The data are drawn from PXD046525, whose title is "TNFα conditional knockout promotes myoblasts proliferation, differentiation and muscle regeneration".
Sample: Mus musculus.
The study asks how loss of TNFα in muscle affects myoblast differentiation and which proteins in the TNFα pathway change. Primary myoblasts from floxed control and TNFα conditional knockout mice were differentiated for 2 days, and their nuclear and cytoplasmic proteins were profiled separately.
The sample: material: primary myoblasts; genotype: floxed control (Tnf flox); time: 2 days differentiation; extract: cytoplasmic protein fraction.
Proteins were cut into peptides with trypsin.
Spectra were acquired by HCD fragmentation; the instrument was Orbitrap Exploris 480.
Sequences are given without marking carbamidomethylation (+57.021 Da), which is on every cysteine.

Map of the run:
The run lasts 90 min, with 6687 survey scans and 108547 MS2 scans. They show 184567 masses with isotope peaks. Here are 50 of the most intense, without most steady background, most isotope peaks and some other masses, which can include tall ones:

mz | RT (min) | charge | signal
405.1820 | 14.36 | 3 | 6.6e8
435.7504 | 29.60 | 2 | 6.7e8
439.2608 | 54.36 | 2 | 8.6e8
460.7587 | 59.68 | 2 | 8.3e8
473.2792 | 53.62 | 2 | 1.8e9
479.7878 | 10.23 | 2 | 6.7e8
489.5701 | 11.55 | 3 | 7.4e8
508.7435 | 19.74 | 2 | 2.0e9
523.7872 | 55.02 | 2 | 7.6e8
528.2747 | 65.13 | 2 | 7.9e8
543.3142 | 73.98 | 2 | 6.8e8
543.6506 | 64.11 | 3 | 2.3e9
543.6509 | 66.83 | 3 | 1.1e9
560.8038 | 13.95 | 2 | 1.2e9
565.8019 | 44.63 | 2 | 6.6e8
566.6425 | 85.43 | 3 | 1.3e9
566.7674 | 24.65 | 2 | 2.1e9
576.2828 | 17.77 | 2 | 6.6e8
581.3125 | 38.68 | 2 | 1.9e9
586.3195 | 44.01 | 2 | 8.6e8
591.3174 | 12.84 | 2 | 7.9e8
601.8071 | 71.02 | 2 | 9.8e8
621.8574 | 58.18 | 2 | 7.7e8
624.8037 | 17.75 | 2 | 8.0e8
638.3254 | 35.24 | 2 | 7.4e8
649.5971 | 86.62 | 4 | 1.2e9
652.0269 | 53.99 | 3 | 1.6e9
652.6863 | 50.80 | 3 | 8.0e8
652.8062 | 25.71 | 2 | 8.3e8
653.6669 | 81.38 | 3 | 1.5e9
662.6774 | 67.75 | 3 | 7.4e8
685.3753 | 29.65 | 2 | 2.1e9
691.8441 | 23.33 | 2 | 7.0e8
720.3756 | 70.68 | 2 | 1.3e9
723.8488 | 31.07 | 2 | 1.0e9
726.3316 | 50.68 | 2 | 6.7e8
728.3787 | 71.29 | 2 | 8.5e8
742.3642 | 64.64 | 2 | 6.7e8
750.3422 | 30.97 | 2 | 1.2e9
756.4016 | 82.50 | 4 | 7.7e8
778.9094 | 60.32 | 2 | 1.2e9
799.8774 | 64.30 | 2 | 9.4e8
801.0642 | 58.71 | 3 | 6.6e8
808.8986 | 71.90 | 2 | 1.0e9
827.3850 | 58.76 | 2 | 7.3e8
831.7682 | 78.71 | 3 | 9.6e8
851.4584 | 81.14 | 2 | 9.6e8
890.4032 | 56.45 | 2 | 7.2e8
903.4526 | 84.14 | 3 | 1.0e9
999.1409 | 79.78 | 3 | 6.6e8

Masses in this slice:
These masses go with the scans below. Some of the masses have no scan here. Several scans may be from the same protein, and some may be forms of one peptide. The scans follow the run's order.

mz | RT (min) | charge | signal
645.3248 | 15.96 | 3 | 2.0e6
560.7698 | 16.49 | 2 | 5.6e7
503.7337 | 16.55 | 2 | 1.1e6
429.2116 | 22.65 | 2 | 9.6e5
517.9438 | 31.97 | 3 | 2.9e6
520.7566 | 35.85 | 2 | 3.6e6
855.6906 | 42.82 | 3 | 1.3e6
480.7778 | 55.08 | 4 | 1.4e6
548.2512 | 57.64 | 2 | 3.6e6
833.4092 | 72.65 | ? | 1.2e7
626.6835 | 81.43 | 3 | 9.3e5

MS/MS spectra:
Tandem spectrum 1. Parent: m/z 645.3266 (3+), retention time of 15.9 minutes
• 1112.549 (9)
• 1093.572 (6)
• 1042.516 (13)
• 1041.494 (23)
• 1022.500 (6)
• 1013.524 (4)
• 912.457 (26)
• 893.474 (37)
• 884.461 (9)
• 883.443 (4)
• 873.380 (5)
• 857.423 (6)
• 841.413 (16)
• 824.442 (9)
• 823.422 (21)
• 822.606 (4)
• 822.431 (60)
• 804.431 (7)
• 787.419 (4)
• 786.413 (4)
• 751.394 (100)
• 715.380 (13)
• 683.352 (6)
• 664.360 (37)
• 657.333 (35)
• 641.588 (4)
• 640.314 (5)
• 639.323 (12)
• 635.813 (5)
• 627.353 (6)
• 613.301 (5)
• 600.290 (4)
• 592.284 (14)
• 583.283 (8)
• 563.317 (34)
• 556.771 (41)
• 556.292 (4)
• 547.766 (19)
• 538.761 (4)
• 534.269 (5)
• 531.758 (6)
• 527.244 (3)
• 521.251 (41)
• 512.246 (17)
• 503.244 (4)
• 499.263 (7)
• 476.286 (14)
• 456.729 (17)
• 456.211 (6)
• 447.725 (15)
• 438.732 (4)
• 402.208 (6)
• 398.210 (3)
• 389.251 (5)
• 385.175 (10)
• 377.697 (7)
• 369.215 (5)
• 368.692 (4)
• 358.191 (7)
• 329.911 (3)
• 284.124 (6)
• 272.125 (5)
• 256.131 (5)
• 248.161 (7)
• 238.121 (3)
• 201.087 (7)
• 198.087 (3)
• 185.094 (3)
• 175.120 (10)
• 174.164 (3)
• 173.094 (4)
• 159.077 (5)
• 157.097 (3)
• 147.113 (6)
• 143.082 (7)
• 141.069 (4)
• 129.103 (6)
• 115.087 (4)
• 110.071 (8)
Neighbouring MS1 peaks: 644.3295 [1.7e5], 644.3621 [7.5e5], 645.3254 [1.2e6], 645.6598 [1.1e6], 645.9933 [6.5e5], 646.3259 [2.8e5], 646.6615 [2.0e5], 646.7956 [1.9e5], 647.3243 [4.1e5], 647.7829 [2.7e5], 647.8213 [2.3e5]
Explained peaks: 175.120 y1 | 389.251 y3 | 476.286 y4 | 563.317 y5 | 664.360 y6 | 751.394 y7 | 822.431 y8 | 893.474 y9 | 1022.500 y10 | 639.323 y13 2+ | 159.077 b2 | 402.208 b4 | 499.263 b5 | 556.292 b6 | 657.333 b7 | 377.697 b8 2+ | 841.413 b9 | 912.457 b10 | 456.729 b10 2+ | 1041.494 b11 | 521.251 b11 2+ | 1112.549 b12 | 556.771 b12 2+ | 592.284 b13 2+ | 635.813 b14 2+ | 804.431 y8-H2O | 438.732 y9-NH3 2+ | 503.244 y10-NH3 2+ | 538.761 y11-NH3 2+ | 640.314 b7-NH3 | 368.692 b8-H2O 2+ | 823.422 b9-H2O | 447.725 b10-H2O 2+ | 512.246 b11-H2O 2+ | 547.766 b12-H2O 2+ | 583.283 b13-H2O 2+ | 884.461 a10 | 115.087 int AA-CO | 143.082 int AA | 157.097 int PS-CO | 173.094 int AE-CO | 185.094 int PS | 201.087 int AE | 238.121 int PGT-H2O | 256.131 int PGT | 272.125 int AEA | 385.175 int PSAE | 456.211 int PSAEA | 527.244 int PSAEAA
Top candidate: GTSRPGTPSAEAASTSSTLR (prob. 99%)

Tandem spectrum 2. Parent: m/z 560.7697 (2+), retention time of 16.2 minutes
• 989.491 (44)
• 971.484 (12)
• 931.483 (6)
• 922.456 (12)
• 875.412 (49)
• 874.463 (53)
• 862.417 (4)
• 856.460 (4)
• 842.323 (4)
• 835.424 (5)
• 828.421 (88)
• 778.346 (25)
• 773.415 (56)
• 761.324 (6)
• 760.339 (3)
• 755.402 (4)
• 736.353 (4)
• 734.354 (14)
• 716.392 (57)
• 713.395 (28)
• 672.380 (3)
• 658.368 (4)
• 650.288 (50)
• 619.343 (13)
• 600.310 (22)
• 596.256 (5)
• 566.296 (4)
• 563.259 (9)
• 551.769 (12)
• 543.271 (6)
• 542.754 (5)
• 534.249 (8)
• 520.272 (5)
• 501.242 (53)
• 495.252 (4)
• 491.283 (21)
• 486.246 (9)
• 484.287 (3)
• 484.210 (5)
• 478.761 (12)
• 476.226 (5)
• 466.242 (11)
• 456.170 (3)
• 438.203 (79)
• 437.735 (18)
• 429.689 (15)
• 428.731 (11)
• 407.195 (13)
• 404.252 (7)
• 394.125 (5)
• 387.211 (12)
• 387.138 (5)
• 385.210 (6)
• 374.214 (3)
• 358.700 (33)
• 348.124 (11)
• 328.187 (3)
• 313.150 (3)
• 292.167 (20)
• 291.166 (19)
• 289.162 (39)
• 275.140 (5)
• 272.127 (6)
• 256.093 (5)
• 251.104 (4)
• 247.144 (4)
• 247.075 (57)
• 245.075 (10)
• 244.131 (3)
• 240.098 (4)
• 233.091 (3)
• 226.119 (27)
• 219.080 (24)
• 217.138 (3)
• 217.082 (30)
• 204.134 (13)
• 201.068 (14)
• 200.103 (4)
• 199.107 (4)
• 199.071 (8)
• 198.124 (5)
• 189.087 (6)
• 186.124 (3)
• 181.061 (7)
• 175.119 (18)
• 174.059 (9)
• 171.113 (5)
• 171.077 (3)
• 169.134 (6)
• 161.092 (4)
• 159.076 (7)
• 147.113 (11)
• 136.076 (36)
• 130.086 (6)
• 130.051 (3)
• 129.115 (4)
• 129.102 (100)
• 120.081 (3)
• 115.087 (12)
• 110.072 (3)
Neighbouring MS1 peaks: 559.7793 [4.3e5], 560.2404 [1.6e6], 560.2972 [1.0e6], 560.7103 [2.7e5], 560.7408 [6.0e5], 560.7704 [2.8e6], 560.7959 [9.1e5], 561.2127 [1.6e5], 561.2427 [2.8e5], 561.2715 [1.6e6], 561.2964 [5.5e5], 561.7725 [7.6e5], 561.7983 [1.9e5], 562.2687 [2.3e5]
Explained peaks: 147.113 y1 | 204.134 y2 | 291.166 y3 | 404.252 y4 | 491.283 y5 | 619.343 y6 | 716.392 y7 | 358.700 y7 2+ | 773.415 y8 | 387.211 y8 2+ | 874.463 y9 | 437.735 y9 2+ | 989.491 y10 | 495.252 y10 2+ | 247.075 b2 | 348.124 b3 | 129.102 y1-H2O | 130.086 y1-NH3 | 186.124 y2-H2O | 755.402 y8-H2O | 856.460 y9-H2O | 428.731 y9-H2O 2+ | 971.484 y10-H2O | 486.246 y10-H2O 2+ | 219.080 a2 | 551.769 prec-H2O 2+ | 313.150 int PQS
Top candidate: MDTGPQSLSGK (prob. 99%)
Probable second peptide in the scan: YKDLVPDNR, 2+, precursor 560.30. Ions: 175.119 y1 | 289.162 y2 | 292.167 b2 | 407.195 b3 | 501.242 y4 | 600.310 y5 | 713.395 y6 | 828.421 y7

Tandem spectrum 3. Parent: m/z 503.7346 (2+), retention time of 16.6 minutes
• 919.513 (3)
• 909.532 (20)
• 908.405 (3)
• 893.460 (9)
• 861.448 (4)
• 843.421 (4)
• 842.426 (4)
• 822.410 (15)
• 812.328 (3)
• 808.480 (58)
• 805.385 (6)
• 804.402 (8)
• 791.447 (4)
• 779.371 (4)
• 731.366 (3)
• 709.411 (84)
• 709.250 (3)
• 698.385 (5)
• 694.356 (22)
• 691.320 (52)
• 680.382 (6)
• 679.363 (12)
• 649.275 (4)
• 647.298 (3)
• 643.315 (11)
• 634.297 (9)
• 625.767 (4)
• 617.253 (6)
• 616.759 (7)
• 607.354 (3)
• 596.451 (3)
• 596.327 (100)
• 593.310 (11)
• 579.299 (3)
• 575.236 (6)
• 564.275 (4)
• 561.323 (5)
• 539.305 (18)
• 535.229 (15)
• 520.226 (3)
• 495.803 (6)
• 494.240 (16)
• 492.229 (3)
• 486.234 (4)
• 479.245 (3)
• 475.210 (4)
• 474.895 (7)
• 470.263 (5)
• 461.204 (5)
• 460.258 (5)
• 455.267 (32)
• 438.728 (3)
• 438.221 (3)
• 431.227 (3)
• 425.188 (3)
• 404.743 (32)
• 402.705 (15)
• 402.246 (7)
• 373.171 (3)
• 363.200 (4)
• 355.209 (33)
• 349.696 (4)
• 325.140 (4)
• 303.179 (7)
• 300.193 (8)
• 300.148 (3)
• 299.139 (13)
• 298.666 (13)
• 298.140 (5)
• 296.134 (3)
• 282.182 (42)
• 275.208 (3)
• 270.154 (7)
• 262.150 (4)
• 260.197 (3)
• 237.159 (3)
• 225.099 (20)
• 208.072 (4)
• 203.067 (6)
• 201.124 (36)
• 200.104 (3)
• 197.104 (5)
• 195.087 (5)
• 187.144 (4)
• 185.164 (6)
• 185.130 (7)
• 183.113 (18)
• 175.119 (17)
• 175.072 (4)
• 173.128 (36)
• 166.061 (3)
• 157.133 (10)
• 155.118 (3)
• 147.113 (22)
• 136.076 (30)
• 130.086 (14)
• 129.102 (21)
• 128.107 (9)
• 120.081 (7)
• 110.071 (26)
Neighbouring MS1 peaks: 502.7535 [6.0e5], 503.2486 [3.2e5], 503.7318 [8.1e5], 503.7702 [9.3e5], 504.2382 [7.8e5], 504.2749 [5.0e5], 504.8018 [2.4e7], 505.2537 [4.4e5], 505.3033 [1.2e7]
Explained peaks: 175.119 y1 | 535.229 y4 | 634.297 y5 | 691.320 y6 | 804.402 y7 | 402.705 y7 2+ | 203.067 b2 | 373.171 b4 | 298.140 b3-H2O | 175.072 a2
Top candidate: DSIGVCAER (prob. 90%)

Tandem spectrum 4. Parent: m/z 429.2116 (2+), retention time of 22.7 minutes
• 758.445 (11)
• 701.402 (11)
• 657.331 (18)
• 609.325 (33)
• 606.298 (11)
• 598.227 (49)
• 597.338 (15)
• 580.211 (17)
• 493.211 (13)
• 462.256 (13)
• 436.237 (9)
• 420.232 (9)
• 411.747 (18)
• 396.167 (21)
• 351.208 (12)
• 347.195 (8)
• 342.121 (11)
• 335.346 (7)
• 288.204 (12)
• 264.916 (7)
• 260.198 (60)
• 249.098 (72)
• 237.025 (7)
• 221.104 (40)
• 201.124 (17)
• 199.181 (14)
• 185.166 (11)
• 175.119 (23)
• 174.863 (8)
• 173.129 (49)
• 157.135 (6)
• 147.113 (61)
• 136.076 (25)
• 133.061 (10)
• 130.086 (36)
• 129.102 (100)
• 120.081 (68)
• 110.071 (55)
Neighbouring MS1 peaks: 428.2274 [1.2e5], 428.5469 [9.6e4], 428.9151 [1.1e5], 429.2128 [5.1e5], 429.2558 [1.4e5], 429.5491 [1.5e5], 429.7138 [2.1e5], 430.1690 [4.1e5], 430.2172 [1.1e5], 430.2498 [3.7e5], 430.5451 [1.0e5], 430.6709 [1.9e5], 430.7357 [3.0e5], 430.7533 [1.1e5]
Explained peaks: 147.113 y1 | 260.198 y2 | 462.256 y4 | 609.325 y5 | 249.098 b2 | 396.167 b3 | 598.227 b5 | 129.102 y1-H2O | 130.086 y1-NH3 | 580.211 b5-H2O | 221.104 a2 | 110.071 H immonium | 120.081 F immonium
Top candidate: (pyro)-QHFSDLK (prob. 95%)

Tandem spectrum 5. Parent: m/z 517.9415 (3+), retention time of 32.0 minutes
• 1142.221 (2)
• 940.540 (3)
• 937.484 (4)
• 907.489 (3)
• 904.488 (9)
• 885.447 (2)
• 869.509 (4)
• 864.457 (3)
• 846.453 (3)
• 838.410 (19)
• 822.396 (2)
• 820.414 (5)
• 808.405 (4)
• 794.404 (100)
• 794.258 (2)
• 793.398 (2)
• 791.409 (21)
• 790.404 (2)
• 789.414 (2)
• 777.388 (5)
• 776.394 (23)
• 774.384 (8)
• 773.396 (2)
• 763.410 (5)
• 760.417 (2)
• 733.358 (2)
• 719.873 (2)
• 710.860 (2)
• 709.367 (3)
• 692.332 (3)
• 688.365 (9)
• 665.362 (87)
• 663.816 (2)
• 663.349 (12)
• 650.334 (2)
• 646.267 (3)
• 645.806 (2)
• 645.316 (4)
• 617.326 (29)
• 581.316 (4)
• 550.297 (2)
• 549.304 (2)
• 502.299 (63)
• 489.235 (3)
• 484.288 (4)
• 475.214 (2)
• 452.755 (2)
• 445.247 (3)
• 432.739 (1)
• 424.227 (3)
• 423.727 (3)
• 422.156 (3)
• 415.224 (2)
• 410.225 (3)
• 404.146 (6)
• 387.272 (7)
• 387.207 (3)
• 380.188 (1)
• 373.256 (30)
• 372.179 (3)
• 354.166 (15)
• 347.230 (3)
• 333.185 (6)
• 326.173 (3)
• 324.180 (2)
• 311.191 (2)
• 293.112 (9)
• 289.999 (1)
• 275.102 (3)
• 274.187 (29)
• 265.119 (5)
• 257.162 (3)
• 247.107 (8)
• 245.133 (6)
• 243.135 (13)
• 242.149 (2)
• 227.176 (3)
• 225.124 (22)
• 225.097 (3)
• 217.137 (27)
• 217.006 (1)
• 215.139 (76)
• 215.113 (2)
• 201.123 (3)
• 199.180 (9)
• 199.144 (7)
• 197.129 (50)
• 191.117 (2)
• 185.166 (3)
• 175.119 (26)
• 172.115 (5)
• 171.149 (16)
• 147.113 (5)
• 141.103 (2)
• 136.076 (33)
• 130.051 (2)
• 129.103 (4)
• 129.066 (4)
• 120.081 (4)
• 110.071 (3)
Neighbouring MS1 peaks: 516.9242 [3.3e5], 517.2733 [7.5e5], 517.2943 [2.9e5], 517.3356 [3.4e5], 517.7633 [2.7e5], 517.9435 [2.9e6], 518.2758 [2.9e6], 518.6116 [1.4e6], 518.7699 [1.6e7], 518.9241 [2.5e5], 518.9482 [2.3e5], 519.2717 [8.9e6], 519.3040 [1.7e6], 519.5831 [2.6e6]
Explained peaks: 175.119 y1 | 274.187 y2 | 387.272 y3 | 502.299 y4 | 617.326 y5 | 688.365 y6 | 789.414 y7 | 719.873 y13 2+ | 227.176 b2 | 550.297 b5 | 763.410 b7 | 864.457 b8 | 257.162 y2-NH3 | 484.288 y4-H2O | 885.447 y8-H2O | 710.860 y13-H2O 2+ | 846.453 b8-H2O | 423.727 b8-H2O 2+ | 199.180 a2 | 110.071 H immonium | 424.227 b8-H2O 2+ M+1
Top candidate: LIEHGVNTADDLVR (prob. 99%)
Probable second peptide in the scan: EIEYEVVR, 2+, precursor 518.77. Ions: 243.135 b2 | 372.179 b3 | 373.256 y3 | 665.362 y5 | 794.404 y6 | 907.489 y7

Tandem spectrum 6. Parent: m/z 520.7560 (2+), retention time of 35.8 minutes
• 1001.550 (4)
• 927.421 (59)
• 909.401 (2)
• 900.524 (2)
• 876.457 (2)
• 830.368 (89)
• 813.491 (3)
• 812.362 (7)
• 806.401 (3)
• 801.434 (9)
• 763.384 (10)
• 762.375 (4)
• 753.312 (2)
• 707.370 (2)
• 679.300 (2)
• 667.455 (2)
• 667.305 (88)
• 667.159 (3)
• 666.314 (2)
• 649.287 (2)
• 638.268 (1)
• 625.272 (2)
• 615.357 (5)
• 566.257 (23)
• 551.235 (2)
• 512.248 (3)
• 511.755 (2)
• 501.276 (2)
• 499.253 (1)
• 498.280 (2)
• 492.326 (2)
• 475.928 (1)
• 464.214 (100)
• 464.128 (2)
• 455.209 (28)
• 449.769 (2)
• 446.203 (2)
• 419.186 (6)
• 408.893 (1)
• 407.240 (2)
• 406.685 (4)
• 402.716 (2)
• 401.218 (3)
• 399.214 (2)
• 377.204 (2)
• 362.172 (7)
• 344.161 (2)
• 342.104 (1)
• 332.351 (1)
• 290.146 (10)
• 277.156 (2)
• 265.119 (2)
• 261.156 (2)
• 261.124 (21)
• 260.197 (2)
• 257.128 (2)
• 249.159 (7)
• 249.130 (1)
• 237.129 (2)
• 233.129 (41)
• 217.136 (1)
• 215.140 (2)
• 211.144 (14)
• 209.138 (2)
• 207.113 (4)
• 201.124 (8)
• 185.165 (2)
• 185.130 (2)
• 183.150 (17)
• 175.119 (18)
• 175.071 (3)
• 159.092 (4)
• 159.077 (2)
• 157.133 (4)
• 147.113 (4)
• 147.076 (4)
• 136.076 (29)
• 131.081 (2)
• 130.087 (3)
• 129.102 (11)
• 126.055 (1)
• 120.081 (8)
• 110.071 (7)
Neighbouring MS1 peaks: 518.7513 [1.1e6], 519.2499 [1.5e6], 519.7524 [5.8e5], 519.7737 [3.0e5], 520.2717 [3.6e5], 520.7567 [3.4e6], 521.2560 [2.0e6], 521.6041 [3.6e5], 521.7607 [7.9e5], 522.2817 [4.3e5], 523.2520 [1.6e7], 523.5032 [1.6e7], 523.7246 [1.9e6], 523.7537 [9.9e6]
Explained peaks: 175.119 y1 | 290.146 y2 | 419.186 y3 | 566.257 y4 | 667.305 y5 | 830.368 y6 | 927.421 y7 | 464.214 y7 2+ | 211.144 b2 | 812.362 y6-H2O | 406.685 y6-H2O 2+ | 455.209 y7-H2O 2+ | 183.150 a2 | 511.755 prec-H2O 2+ | 512.248 prec-NH3 2+ | 233.129 int PY-CO | 261.124 int PY | 265.119 int YT | 344.161 int PYT-H2O | 362.172 int PYT | 753.312 int PYTFED | 120.081 F immonium | 136.076 Y immonium
Top candidate: IPYTFEDR (prob. 99%)

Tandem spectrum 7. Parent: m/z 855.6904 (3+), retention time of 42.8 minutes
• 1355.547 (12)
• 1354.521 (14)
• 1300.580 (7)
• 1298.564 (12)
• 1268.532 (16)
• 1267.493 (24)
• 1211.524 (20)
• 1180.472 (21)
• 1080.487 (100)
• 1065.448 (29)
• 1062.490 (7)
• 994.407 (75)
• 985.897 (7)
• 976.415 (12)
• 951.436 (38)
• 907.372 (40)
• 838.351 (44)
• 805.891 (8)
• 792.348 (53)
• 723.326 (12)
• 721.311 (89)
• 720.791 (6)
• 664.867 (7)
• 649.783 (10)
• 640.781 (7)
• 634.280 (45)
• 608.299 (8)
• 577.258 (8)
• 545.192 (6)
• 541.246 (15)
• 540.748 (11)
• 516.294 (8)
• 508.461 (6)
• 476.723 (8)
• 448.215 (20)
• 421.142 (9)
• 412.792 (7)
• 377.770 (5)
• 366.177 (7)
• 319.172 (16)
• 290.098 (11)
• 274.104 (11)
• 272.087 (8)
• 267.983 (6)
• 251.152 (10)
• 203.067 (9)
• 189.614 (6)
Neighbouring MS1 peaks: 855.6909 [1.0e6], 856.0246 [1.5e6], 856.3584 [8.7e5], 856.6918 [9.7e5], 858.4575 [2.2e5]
Explained peaks: 319.172 y3 | 448.215 y4 | 577.258 y5 | 634.280 y6 | 721.311 y7 | 792.348 y8 | 907.372 y9 | 994.407 y10 | 1065.448 y11 | 1180.472 y12 | 1267.493 y13 | 1354.521 y14 | 251.152 b2 | 366.177 b3 | 608.299 b5 | 723.326 b6 | 838.351 b7 | 951.436 b8 | 1080.487 b9 | 540.748 b9 2+ | 1211.524 b10 | 1298.564 b11 | 649.783 b11 2+ | 640.781 b11-H2O 2+ | 985.897 b19-H2O 2+ | 203.067 int SD | 272.087 int SSD-H2O | 274.104 int SDA | 290.098 int SSD | 541.246 b9 2+ M+1
Top candidate: IHDLEDDLEMSSDASDASGEEGSR (prob. 99%)

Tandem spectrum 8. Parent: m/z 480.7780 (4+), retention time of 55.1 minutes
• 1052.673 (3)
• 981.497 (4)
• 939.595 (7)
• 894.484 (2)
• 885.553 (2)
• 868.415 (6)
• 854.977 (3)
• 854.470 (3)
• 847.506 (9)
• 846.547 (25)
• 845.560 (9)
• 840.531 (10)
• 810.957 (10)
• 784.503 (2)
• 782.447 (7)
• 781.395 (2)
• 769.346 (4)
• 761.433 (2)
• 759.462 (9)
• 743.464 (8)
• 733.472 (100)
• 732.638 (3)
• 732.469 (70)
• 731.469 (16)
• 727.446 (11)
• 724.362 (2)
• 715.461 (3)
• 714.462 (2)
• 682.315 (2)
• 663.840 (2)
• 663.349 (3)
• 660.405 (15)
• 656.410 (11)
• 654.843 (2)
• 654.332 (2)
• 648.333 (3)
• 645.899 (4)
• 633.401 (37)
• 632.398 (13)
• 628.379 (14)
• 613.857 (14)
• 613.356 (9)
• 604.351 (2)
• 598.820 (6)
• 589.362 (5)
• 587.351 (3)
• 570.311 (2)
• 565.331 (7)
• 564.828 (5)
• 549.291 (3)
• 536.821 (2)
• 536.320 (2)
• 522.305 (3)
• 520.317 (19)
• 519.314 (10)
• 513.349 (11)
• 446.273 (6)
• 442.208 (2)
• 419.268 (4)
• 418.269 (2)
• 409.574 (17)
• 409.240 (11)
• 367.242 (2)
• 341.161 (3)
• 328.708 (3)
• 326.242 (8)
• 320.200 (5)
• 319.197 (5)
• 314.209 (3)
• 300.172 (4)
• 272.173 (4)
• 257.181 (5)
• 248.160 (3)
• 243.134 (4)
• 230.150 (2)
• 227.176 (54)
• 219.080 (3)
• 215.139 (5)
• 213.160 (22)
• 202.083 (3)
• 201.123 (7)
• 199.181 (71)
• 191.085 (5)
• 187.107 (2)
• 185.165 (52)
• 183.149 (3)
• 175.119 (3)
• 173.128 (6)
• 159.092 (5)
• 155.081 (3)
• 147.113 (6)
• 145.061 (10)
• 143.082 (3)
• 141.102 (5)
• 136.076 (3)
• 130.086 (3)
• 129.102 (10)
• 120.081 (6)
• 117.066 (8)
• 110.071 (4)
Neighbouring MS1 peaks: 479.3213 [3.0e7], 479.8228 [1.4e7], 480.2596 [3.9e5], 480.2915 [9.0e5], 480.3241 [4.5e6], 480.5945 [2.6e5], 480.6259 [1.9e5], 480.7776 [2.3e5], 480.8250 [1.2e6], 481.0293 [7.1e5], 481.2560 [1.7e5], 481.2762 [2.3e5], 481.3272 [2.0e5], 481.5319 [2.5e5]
Explained peaks: 147.113 y1 | 513.349 y4 | 257.181 y4 2+ | 628.379 y5 | 727.446 y6 | 840.531 y7 | 939.595 y8 | 1052.673 y9 | 645.899 y11 2+ | 782.447 y14 2+ | 810.957 y15 2+ | 854.470 y16 2+ | 213.160 b2 | 868.415 b9 | 981.497 b10 | 129.102 y1-H2O | 130.086 y1-NH3 | 185.165 a2 | 110.071 H immonium | 854.977 y16 2+ M+1
Top candidate: LVSGGTDTHLVLVDLRPK (prob. 99%)

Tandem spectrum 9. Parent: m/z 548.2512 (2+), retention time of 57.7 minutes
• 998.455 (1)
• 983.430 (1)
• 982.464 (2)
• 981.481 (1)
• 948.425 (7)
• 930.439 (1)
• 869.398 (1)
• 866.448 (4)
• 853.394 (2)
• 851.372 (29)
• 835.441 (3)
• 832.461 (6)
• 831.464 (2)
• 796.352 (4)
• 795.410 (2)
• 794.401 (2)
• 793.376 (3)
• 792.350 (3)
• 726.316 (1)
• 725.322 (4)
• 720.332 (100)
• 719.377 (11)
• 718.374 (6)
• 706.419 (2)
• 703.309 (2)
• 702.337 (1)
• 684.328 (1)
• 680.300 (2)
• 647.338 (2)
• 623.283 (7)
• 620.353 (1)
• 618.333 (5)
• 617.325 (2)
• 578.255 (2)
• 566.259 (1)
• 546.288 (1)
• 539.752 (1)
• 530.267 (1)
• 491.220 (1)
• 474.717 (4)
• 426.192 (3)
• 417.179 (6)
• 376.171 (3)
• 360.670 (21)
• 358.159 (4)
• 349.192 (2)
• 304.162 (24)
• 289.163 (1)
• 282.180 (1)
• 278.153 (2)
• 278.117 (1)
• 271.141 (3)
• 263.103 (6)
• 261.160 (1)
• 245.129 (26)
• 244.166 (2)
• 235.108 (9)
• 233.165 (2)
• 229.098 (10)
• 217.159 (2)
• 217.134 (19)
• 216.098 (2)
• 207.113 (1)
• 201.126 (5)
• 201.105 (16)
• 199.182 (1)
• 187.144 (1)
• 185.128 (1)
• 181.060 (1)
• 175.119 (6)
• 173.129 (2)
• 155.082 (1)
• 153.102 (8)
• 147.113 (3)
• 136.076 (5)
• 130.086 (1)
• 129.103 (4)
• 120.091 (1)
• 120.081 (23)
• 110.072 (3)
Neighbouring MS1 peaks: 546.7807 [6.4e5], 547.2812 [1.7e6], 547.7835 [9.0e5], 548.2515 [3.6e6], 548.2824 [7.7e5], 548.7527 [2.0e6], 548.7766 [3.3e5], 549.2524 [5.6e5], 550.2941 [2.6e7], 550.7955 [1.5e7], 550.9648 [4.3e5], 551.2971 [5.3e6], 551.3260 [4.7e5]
Explained peaks: 175.119 y1 | 304.162 y2 | 566.259 y4 | 623.283 y5 | 720.332 y6 | 360.670 y6 2+ | 851.372 y7 | 426.192 y7 2+ | 948.425 y8 | 474.717 y8 2+ | 245.129 b2 | 376.171 b3 | 703.309 y6-NH3 | 358.159 b3-H2O | 217.134 a2 | 155.082 int PG | 235.108 int FD-CO | 263.103 int FD | 417.179 int PGFD | 120.081 F immonium
Top candidate: FPMPGFDER (prob. 99%)

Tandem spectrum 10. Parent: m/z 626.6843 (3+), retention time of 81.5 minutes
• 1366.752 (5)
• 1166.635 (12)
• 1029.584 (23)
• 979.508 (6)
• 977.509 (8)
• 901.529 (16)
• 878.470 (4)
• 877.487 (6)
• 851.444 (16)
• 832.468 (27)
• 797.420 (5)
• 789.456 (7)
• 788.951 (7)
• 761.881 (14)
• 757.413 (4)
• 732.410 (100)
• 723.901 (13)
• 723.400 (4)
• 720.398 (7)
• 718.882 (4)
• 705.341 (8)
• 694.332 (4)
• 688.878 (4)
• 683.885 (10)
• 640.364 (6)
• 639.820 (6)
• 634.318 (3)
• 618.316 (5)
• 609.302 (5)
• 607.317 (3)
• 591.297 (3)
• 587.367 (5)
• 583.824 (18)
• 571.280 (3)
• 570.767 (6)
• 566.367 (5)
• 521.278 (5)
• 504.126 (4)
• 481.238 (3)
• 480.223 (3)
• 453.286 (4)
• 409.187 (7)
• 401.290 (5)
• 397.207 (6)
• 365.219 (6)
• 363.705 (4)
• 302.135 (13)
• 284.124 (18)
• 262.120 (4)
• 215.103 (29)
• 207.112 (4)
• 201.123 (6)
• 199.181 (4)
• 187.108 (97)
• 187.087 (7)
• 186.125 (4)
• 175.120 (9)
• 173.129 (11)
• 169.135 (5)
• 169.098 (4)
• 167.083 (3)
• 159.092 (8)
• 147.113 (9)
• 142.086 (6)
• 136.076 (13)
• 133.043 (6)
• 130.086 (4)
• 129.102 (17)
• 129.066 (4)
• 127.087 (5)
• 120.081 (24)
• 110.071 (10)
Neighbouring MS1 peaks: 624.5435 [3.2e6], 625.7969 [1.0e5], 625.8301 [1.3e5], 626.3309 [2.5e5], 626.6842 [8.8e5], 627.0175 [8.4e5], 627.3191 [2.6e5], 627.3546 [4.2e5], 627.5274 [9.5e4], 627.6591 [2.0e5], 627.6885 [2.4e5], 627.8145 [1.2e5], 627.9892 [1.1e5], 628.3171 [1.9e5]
Explained peaks: 175.120 y1 | 401.290 y3 | 587.367 y4 | 901.529 y7 | 1029.584 y8 | 1166.635 y9 | 583.824 y9 2+ | 640.364 y10 2+ | 1366.752 y11 | 683.885 y11 2+ | 732.410 y12 2+ | 788.951 y13 2+ | 832.468 y14 2+ | 215.103 b2 | 302.135 b3 | 977.509 b9 | 723.400 y12-H2O 2+ | 723.901 y12-NH3 2+ | 284.124 b3-H2O | 397.207 b4-H2O | 187.108 a2 | 173.129 int SL-CO | 201.123 int SL | 110.071 H immonium | 159.092 W immonium | 789.456 y13 2+ M+1
Top candidate: DVSLPSLHQNSLWLLR (prob. 90%)

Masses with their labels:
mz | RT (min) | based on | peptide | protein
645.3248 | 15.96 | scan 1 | GTSRPGTPSAEAASTSSTLR | Gtf2f1
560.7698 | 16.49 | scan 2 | MDTGPQSLSGK | Gtf2f1
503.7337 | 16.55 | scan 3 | DSIGVCAER | Crlf3
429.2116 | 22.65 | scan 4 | (pyro)-QHFSDLK | Crlf3
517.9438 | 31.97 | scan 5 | LIEHGVNTADDLVR | Crlf3
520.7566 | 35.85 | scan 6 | IPYTFEDR | Shmt2
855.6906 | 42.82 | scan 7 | IHDLEDDLEMSSDASDASGEEGSR | Gtf2f1
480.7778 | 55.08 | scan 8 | LVSGGTDTHLVLVDLRPK | Shmt2
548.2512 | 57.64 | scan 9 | FPMPGFDER | Shmt2
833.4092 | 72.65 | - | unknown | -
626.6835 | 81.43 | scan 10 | DVSLPSLHQNSLWLLR | Ugt1a6

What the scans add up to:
- Scans 1, 2 and 7: 3 peptides of General transcription factor IIF subunit 1 (Gtf2f1, Q3THK3). These scans cover residues 207-230, 383-402 and 425-435 of its 508 residues.
- Scans 3, 4 and 5: 3 peptides of Cytokine receptor-like factor 3 (Crlf3, Q9Z2L7). These scans cover residues 57-63, 98-111 and 331-339 of its 442 residues.
- Scans 6, 8 and 9: 3 peptides of Serine hydroxymethyltransferase, mitochondrial (Shmt2, Q9CZN7). These scans cover residues 307-314, 372-389 and 496-504 of its 504 residues.